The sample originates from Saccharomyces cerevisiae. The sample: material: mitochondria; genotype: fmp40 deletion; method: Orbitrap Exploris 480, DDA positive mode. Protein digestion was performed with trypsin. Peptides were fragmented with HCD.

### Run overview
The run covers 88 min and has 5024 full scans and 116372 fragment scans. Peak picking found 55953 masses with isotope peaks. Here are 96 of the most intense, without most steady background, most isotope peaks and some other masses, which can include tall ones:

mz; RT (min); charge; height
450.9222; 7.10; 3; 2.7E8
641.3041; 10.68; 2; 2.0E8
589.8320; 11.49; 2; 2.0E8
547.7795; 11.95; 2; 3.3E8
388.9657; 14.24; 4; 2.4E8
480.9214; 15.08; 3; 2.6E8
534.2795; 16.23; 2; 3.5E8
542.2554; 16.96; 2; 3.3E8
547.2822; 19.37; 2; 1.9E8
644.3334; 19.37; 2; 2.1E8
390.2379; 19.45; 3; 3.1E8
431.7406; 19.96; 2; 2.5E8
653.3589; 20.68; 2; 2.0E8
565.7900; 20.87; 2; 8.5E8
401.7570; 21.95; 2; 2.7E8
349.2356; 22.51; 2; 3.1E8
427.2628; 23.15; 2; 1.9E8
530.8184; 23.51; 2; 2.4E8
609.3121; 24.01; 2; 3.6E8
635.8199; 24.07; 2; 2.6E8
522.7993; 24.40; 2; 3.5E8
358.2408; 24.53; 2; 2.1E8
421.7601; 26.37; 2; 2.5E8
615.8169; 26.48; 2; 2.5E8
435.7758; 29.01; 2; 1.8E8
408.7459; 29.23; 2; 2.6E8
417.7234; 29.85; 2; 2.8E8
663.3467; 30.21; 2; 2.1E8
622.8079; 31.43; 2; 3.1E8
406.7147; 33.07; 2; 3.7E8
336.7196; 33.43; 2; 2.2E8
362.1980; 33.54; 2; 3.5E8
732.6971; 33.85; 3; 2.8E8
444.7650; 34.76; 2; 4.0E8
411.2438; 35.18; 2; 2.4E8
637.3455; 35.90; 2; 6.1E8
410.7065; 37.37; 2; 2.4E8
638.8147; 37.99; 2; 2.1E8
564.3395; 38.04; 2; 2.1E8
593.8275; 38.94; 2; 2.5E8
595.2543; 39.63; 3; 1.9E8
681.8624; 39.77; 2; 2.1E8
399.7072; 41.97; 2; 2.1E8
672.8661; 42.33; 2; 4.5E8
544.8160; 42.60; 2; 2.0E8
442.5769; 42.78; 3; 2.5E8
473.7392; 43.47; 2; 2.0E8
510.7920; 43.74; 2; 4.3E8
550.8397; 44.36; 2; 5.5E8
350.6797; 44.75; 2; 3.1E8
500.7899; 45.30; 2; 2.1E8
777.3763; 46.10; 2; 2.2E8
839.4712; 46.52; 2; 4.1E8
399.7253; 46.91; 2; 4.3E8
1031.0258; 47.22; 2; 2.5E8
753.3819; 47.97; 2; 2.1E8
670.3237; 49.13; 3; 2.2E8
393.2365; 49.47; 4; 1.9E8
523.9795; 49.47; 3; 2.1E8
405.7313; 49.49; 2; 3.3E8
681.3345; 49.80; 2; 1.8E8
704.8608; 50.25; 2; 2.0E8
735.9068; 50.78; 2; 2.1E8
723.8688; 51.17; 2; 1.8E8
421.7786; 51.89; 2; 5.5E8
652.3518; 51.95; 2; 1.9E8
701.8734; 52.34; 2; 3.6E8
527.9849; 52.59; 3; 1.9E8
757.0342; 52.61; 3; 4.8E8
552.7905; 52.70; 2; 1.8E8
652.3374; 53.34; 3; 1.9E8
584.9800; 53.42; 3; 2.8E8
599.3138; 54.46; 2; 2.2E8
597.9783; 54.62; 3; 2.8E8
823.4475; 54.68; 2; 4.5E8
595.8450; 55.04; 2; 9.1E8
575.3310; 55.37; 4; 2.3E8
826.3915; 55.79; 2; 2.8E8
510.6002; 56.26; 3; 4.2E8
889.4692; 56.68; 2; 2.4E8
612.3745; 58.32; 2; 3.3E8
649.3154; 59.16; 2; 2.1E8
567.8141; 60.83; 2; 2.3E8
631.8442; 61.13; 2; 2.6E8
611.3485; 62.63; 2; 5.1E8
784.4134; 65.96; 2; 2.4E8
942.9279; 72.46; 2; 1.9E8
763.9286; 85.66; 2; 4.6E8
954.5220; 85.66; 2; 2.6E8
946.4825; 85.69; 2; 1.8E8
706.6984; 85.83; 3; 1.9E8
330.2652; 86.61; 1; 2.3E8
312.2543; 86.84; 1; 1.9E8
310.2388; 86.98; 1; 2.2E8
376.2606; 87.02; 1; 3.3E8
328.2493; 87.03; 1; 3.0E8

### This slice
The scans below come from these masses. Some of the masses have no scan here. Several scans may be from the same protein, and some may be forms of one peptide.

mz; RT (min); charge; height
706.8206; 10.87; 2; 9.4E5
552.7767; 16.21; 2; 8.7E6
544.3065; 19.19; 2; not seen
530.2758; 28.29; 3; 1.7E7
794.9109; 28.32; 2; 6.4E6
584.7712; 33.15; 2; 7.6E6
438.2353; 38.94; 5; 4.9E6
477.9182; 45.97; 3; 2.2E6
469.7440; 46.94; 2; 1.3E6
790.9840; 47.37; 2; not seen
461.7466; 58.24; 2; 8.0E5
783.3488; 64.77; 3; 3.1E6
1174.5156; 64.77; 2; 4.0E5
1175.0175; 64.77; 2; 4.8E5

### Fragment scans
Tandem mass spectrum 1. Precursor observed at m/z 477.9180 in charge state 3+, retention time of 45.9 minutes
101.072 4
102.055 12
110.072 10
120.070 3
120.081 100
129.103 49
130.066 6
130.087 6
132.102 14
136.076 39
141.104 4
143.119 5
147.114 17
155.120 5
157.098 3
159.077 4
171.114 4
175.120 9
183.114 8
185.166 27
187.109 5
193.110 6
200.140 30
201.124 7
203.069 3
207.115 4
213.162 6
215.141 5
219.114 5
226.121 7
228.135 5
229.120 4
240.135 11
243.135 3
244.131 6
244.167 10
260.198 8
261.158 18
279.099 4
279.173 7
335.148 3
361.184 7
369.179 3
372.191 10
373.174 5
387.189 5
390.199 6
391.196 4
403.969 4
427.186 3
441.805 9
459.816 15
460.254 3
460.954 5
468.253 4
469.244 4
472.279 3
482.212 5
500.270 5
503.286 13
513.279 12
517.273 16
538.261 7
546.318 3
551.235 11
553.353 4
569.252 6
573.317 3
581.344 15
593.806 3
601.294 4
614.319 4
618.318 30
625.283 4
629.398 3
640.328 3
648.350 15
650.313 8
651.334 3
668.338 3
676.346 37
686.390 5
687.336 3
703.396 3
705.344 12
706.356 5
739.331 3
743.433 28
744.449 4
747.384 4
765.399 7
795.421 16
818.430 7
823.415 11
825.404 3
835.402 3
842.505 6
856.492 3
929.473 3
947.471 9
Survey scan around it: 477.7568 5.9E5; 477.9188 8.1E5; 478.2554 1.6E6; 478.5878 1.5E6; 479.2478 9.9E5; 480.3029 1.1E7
Hits: {"NLEKELSDLENK": "99%"}
Protein: Respiratory supercomplex factor 1, mitochondrial (RCF1, Q03713)
Identified fragments:
* 129.103 = y1-H2O
* 618.318 = y5
* 200.140 = a2
* 261.158 = y2
* 147.114 = y1
* 503.286 = y4
* 102.055 = imm. E
* 705.344 = y6
* 372.191 = y3-H2O
* 947.471 = y8
* 818.430 = y7
* 390.199 = y3
* 130.087 = y1-NH3
* 244.131 = y2-NH3
* 228.135 = b2
* 387.189 = int EKE
* 373.174 = y3-NH3
* 601.294 = y5-NH3
* 468.253 = b4-NH3
* 614.319 = b5
* 369.179 = int EKE-H2O
* 929.473 = b8
* 593.806 = y10-H2O++
* 687.336 = y6-H2O

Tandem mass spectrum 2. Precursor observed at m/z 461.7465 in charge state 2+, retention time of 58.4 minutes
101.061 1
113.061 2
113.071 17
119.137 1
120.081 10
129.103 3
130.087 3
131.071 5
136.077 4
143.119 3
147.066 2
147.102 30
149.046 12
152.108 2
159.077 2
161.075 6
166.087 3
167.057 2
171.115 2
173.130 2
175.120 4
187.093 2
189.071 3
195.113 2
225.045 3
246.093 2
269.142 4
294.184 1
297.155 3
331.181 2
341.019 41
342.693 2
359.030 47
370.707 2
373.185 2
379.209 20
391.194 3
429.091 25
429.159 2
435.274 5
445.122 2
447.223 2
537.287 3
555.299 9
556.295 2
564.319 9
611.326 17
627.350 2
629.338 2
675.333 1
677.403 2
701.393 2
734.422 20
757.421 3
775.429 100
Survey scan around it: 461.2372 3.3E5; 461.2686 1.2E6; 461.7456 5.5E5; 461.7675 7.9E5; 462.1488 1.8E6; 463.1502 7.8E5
Hits: {"GMGLEFLR": "90%"}
Protein: GTPase MTG2, mitochondrial (MTG2, P38860)
Identified fragments:
* 734.422 = y6
* 120.081 = imm. F
* 564.319 = y4
* 161.075 = a2
* 435.274 = y3
* 175.120 = y1
* 189.071 = b2
* 677.403 = y5
* 246.093 = b3

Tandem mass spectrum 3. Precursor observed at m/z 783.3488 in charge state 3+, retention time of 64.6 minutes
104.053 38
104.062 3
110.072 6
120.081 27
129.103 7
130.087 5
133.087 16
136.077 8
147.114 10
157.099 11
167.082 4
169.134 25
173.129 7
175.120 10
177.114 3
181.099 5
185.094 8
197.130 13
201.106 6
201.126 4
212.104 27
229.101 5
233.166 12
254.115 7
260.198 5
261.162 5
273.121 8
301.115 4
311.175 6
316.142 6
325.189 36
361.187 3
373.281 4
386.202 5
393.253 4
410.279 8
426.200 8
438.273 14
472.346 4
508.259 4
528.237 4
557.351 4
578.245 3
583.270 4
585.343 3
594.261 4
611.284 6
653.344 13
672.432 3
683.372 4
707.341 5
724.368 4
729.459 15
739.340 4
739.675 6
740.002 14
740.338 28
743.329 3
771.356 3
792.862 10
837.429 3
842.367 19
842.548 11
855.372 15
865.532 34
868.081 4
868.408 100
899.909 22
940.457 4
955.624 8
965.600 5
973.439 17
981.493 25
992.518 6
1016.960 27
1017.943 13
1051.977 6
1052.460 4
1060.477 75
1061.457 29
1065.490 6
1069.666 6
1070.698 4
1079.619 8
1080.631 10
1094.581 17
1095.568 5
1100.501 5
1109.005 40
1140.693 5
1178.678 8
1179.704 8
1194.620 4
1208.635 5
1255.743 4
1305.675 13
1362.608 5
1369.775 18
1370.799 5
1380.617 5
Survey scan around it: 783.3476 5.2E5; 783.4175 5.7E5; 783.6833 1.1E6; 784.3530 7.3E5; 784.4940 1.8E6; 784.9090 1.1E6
Hits: {"MPSSFDVTERDLDDMTFGER": "99%"}
Protein: Respiratory supercomplex factor 1, mitochondrial (RCF1, Q03713)
Identified fragments:
* 1060.477 = y18++
* 1109.005 = y19++
* 104.053 = imm. M
* 740.338 = y6
* 120.081 = imm. F
* 1016.960 = y17++
* 899.909 = y15++
* 973.439 = y16++
* 855.372 = y7
* 792.862 = y13++
* 175.120 = y1
* 201.106 = a2
* 739.675 = y19+++
* 1065.490 = y9-H2O
* 1051.977 = y18-NH3++
* 181.099 = y3++
* 229.101 = b2
* 1100.501 = y19-NH3++
* 508.259 = y4
* 361.187 = y3
Probable second peptide in the scan: LFPNLLPSTYESGK, 2+, precursor 783.42. Ions: y1 147.114, b2 261.162, b5 585.343, y7 771.356, y9 981.493, y10 1094.581, y11 1208.635, y12 1305.675

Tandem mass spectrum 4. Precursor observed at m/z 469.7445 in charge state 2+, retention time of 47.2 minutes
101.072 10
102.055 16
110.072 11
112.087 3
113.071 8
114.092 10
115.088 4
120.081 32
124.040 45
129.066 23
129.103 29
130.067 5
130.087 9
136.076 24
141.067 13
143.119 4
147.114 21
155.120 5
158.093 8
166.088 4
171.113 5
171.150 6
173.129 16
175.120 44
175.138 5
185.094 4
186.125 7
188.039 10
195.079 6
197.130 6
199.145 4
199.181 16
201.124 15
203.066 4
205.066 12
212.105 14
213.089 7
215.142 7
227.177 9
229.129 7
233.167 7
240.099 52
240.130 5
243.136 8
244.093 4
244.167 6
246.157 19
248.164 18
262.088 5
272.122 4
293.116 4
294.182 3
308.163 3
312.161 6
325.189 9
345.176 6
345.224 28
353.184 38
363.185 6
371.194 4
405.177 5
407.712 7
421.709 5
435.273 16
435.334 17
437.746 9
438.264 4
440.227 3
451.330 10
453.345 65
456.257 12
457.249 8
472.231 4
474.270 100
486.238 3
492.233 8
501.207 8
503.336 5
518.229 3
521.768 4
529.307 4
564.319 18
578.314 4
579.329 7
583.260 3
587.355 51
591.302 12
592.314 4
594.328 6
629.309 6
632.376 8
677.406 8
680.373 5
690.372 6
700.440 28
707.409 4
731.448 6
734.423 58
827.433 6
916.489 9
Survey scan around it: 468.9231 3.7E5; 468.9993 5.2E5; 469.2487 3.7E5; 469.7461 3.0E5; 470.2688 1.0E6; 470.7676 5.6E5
Relative to scan 2, the neutral mass is about 16.00 Da heavier. The peaks in common include that scan's y1, y3, y4, y5 and y6. Moved by the same mass: scan 2's b2 to 205.066, b3 to 262.088.
Hits: {"GM(ox)GLEFLR": "99%"}
Protein: GTPase MTG2, mitochondrial (MTG2, P38860)
Identified fragments:
* 734.423 = y6
* 175.120 = y1
* 120.081 = imm. F
* 564.319 = y4
* 102.055 = imm. E
* 435.273 = y3
* 141.067 = b2-CH4SO
* 205.066 = b2
* 437.746 = parent-CH4SO++
* 158.093 = y1-NH3
* 677.406 = y5
* 262.088 = b3
* 112.087 = imm. R-NH3

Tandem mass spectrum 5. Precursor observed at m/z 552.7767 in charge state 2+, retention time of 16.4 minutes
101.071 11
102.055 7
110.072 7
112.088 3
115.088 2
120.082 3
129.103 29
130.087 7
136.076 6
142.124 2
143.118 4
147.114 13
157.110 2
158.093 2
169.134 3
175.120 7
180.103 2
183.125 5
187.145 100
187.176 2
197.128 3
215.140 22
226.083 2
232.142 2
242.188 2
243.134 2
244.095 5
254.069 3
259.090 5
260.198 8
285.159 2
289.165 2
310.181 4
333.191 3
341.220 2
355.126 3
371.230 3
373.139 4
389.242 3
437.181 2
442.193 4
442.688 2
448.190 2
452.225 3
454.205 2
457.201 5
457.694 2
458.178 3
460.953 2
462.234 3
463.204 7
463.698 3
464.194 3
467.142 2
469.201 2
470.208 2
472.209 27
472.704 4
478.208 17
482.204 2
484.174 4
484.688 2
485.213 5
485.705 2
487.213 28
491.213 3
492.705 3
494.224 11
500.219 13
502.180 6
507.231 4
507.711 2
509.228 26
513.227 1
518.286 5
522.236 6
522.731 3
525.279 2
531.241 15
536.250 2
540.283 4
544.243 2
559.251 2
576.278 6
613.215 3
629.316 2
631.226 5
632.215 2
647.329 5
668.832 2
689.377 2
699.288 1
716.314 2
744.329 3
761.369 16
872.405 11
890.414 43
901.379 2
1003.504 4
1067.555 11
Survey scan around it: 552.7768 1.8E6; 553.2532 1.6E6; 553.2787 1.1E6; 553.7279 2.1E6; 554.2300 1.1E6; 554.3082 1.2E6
Hits: {"TLENEEEIK": "99%"}
Protein: Respiratory supercomplex factor 1, mitochondrial (RCF1, Q03713)
Identified fragments:
* 187.145 = a2
* 890.414 = y7
* 129.103 = y1-H2O
* 215.140 = b2
* 761.369 = y6
* 147.114 = y1
* 872.405 = y7-H2O
* 260.198 = y2
* 130.087 = y1-NH3
* 102.055 = imm. E
* 502.180 = int ENEE
* 518.286 = y4
* 647.329 = y5
* 373.139 = int ENE
* 1003.504 = y8
* 371.230 = y3-H2O
* 389.242 = y3
* 355.126 = int ENE-H2O
* 197.128 = b2-H2O
* 629.316 = y5-H2O
* 242.188 = y2-H2O
* 716.314 = b6
* 699.288 = b6-NH3

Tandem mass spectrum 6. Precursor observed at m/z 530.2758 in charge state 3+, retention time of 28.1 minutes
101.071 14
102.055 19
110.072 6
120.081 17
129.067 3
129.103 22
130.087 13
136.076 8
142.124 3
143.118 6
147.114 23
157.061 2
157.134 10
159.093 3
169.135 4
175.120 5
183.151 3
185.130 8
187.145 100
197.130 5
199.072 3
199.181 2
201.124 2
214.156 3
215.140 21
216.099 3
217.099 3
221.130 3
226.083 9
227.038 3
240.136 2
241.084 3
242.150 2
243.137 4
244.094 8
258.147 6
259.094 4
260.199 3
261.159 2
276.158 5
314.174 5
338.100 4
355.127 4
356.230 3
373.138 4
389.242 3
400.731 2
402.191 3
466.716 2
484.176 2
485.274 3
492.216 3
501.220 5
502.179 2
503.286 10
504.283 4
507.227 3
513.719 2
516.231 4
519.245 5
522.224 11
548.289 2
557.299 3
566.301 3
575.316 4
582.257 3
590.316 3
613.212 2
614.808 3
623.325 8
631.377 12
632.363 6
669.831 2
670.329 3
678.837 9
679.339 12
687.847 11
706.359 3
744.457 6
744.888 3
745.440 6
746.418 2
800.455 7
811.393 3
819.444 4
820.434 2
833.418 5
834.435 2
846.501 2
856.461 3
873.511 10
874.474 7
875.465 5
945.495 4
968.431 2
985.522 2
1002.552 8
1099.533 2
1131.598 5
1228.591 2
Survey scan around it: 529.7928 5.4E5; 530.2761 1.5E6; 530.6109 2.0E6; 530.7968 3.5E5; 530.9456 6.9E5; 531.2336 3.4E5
Relative to scan 5, this peptide measures about 484.27 Da heavier. Recurring here: scan 5's b2 and y1. Shifted by that mass: scan 5's y2 to 744.457 (y6 here), y3 to 873.511 (y7 here), y4 to 1002.552 (y8 here), y5 to 1131.598 (y9 here).
Hits: {"TLENEEEIKNLEK": "99%"}
Protein: Respiratory supercomplex factor 1, mitochondrial (RCF1, Q03713)
Identified fragments:
* 187.145 = a2
* 147.114 = y1
* 129.103 = y1-H2O
* 215.140 = b2
* 102.055 = imm. E
* 130.087 = y1-NH3
* 679.339 = y11-NH3++
* 631.377 = y5
* 687.847 = y11++
* 503.286 = y4
* 873.511 = y7
* 678.837 = y11-H2O++
* 226.083 = int EN-H2O
* 244.094 = int EN
* 1002.552 = y8
* 623.325 = y10++
* 258.147 = y2-H2O
* 744.457 = y6
* 276.158 = y2
* 1131.598 = y9
* 501.220 = int EEEI
* 197.130 = b2-H2O
* 243.137 = int LE
* 373.138 = int ENE
* 355.127 = int ENE-H2O
* 259.094 = int EE
* 557.299 = y9-H2O++
* 216.099 = int EN-CO
* 614.808 = y10-NH3++
* 356.230 = int IKN
* 389.242 = y3
* 566.301 = y9++
* 241.084 = int EE-H2O
* 485.274 = y4-H2O
* 502.179 = int ENEE
* 985.522 = y8-NH3

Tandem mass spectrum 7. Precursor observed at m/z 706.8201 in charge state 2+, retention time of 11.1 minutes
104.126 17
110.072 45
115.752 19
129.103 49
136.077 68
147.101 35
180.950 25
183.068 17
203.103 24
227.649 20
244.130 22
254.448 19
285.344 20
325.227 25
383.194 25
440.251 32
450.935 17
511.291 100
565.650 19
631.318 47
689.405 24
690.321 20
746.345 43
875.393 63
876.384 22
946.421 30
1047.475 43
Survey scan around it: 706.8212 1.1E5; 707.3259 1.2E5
Hits: {"TTYTAEDGEAGAAR": "90%"}
Protein: GTPase MTG2, mitochondrial (MTG2, P38860)
Identified fragments:
* 136.077 = imm. Y
* 875.393 = y9
* 631.318 = y7
* 1047.475 = y11
* 746.345 = y8
* 946.421 = y10
* 203.103 = b2

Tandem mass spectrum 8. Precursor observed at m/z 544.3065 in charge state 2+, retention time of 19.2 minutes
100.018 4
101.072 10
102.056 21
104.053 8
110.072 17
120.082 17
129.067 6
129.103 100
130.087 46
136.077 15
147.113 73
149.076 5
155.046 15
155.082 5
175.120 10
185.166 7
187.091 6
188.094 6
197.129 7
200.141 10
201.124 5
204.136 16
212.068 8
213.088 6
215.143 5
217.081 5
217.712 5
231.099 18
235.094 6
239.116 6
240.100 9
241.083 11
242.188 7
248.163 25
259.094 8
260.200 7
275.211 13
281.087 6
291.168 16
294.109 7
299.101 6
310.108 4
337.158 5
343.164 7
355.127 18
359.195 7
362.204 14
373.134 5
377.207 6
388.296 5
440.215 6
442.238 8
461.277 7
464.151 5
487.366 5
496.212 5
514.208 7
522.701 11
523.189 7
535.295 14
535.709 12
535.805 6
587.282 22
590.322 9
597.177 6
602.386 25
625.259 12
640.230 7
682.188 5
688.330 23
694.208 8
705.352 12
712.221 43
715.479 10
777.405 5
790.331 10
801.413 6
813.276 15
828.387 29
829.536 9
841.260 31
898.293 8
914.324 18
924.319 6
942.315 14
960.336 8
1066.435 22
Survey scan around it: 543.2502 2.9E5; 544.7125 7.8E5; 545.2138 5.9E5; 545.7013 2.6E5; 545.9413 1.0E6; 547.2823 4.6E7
Hits: {"EENIDVLKK": "99%"}
Protein: GTPase MTG2, mitochondrial (MTG2, P38860)
Identified fragments:
* 129.103 = y1-H2O
* 147.113 = y1
* 130.087 = y1-NH3
* 602.386 = y5
* 102.056 = a1
* 231.099 = a2
* 355.127 = b3-H2O
* 535.295 = parent-H2O++
* 275.211 = y2
* 241.083 = b2-H2O
* 715.479 = y6
* 829.536 = y7
* 259.094 = b2
* 343.164 = int NID
* 535.805 = parent-NH3++
* 487.366 = y4
* 388.296 = y3
* 373.134 = b3

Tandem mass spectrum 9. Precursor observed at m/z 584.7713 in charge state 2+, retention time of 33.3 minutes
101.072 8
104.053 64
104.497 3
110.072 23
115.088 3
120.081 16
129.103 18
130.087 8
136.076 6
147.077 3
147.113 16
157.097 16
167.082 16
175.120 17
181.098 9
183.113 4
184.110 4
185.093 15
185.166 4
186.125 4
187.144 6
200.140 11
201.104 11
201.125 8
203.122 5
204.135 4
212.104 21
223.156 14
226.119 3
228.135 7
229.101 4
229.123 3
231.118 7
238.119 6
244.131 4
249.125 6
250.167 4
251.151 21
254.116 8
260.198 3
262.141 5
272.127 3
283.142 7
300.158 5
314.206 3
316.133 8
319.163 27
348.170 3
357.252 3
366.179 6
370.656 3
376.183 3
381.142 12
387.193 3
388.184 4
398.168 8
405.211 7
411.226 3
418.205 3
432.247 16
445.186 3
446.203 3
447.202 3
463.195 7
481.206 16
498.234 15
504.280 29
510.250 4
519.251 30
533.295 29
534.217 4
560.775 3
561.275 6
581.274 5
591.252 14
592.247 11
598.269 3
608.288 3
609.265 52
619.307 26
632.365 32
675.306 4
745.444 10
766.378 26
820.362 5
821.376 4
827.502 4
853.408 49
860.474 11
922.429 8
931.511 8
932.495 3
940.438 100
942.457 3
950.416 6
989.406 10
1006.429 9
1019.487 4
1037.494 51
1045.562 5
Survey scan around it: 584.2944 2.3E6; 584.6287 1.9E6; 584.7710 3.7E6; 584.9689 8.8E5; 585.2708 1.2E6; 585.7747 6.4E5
Compared with scan 3, the neutral mass is about 1179.50 Da lighter. Recurring here: that scan's b2 and y1. Shifted by that mass, divided by the ion's charge: scan 3's y19++ to 519.251 (y9++ here).
Hits: {"MPSSFDVTER": "99%"}
Protein: Respiratory supercomplex factor 1, mitochondrial (RCF1, Q03713)
Identified fragments:
* 940.438 = y8
* 104.053 = imm. M
* 1037.494 = y9
* 853.408 = y7
* 519.251 = y9++
* 504.280 = y4
* 619.307 = y5
* 766.378 = y6
* 175.120 = y1
* 120.081 = imm. F
* 201.104 = a2
* 254.116 = int PSS-H2O
* 922.429 = y8-H2O
* 316.133 = b3
* 405.211 = y3
* 1019.487 = y9-H2O
* 388.184 = y3-NH3
* 229.101 = b2
* 534.217 = int PSSFD
* 510.250 = y9-H2O++
* 272.127 = int PSS
* 418.205 = y7-H2O++

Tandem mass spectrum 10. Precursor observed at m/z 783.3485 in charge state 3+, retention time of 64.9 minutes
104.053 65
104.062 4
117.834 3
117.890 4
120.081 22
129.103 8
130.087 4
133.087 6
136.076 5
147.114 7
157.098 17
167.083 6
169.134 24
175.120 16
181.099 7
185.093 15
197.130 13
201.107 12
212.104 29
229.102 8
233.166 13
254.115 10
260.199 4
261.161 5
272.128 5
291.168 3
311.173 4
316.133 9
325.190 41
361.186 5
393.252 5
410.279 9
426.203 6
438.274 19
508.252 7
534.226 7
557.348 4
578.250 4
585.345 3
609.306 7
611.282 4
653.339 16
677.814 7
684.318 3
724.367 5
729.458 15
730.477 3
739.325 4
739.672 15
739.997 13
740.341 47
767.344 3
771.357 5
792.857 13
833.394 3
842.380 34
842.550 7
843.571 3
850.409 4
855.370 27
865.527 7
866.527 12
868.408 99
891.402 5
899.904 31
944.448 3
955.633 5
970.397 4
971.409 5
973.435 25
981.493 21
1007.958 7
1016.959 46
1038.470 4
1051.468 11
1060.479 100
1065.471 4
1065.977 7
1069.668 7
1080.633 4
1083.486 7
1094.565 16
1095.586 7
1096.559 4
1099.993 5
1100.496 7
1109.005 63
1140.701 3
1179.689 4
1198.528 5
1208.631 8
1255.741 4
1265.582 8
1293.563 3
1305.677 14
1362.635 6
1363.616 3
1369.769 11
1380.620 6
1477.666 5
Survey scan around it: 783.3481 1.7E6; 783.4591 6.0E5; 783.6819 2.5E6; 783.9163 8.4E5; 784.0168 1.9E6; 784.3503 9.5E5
The same precursor as scan 3 and at about the same time. Shared peaks include that scan's y7, y13++, y15++, y16++, y17++, y18++, y19++ and y19+++.
Hits: {"MPSSFDVTERDLDDMTFGER": "99%"}
Protein: Respiratory supercomplex factor 1, mitochondrial (RCF1, Q03713)
Identified fragments:
* 1060.479 = y18++
* 104.053 = imm. M
* 1109.005 = y19++
* 740.341 = y6
* 1016.959 = y17++
* 842.380 = y14++
* 899.904 = y15++
* 855.370 = y7
* 973.435 = y16++
* 120.081 = imm. F
* 157.098 = int PS-CO
* 175.120 = y1
* 739.672 = y19+++
* 185.093 = int PS
* 792.857 = y13++
* 201.107 = a2
* 1051.468 = y18-H2O++
* 254.115 = int PSS-H2O
* 316.133 = b3
* 229.102 = b2
* 1100.496 = y19-NH3++
* 181.099 = y3++
* 1083.486 = y9
* 677.814 = y11++
* 508.252 = y4
* 1007.958 = y17-H2O++
* 609.306 = y5
* 534.226 = int PSSFD
* 167.083 = int PS-H2O
* 891.402 = y15-NH3++
* 1198.528 = y10
* 272.128 = int PSS
* 971.409 = y8 isotope
* 1099.993 = y19-H2O++
* 361.186 = y3
* 970.397 = y8
* 1065.471 = y9-H2O
* 833.394 = y14-H2O++
Probable second peptide in the scan: LFPNLLPSTYESGK, 2+, precursor 783.42. Ions: y1 147.114, b2 261.161, y3 291.168, b5 585.345, y7 771.357, y8 868.408, y9 981.493, y11 1208.631, y12 1305.677

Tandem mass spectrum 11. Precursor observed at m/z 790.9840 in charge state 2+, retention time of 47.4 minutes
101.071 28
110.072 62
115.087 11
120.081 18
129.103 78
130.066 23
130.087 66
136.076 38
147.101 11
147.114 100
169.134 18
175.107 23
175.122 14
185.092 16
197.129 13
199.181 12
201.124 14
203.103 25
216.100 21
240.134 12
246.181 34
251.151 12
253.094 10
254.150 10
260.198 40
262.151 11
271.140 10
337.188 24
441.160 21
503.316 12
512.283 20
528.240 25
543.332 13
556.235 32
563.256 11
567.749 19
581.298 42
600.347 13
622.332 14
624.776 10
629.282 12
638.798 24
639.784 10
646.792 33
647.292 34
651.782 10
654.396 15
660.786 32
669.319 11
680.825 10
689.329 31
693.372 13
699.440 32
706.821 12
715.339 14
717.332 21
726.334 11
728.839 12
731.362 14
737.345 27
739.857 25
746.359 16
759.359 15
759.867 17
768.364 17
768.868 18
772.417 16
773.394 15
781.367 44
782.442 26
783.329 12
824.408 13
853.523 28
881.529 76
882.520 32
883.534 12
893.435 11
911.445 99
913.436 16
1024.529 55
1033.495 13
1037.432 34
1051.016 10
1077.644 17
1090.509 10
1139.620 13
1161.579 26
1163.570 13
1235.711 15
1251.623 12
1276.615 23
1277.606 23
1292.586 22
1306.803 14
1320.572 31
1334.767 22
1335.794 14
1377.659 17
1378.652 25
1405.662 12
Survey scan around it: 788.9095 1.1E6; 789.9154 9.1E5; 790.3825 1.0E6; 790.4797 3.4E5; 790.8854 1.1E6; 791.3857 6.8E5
Hits: {"GRDVLIQVPVGTVVK isolated at M+1": "98%"}
Protein: GTPase MTG2, mitochondrial (MTG2, P38860)
Identified fragments:
* 147.114 = y1
* 129.103 = y1-H2O
* 881.529 = b8
* 130.087 = y1-NH3
* 246.181 = y2
* 699.440 = y7
* 853.523 = a8
* 101.071 = imm. Q
* 782.442 = b7
* 1334.767 = b13
* 1077.644 = b10
* 654.396 = b6
* 1235.711 = b12
* 503.316 = y5

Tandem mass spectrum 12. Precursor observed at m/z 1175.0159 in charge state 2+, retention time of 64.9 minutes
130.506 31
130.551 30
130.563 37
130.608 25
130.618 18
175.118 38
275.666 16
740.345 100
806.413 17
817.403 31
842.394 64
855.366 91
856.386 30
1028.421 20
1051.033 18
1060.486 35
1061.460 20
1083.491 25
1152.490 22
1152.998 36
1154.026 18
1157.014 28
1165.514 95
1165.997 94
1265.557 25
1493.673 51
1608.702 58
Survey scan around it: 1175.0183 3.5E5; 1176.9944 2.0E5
Hits: {"MPSSFDVTERDLDDMTFGER isolated at M+1": "90%"}
Protein: Respiratory supercomplex factor 1, mitochondrial (RCF1, Q03713)
Identified fragments:
* 740.345 = y6
* 1165.514 = parent-H2O++
* 1165.997 = parent-NH3++
* 855.366 = y7
* 842.394 = y14++
* 1608.702 = b14
* 1493.673 = b13
* 175.118 = y1
* 1060.486 = y18++
* 1083.491 = y9
* 1265.557 = b11

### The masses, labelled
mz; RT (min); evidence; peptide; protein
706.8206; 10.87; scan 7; TTYTAEDGEAGAAR; MTG2
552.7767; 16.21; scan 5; TLENEEEIK; RCF1
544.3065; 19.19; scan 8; EENIDVLKK; MTG2
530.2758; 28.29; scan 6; TLENEEEIKNLEK; RCF1
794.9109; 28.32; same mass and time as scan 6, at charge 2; TLENEEEIKNLEK; RCF1
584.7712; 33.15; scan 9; MPSSFDVTER; RCF1
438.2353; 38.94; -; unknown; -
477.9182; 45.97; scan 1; NLEKELSDLENK; RCF1
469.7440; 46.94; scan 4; GM(ox)GLEFLR; MTG2
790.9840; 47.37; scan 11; GRDVLIQVPVGTVVK isolated at M+1; MTG2
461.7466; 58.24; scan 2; GMGLEFLR; MTG2
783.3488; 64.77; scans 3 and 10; MPSSFDVTERDLDDMTFGER; RCF1
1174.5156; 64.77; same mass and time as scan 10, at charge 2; MPSSFDVTERDLDDMTFGER; RCF1
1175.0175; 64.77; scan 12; MPSSFDVTERDLDDMTFGER isolated at M+1; RCF1

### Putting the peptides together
- Scans 1, 3, 5, 6, 9, 10 and 12: 5 peptides of Respiratory supercomplex factor 1, mitochondrial (RCF1, Q03713). These scans cover residues 4-23 and 135-155 of its 159 residues.
- Scans 2, 4, 7, 8 and 11: 4 peptides of GTPase MTG2, mitochondrial (MTG2, P38860). These scans cover residues 149-162, 169-183, 407-414 and 497-505 of its 518 residues.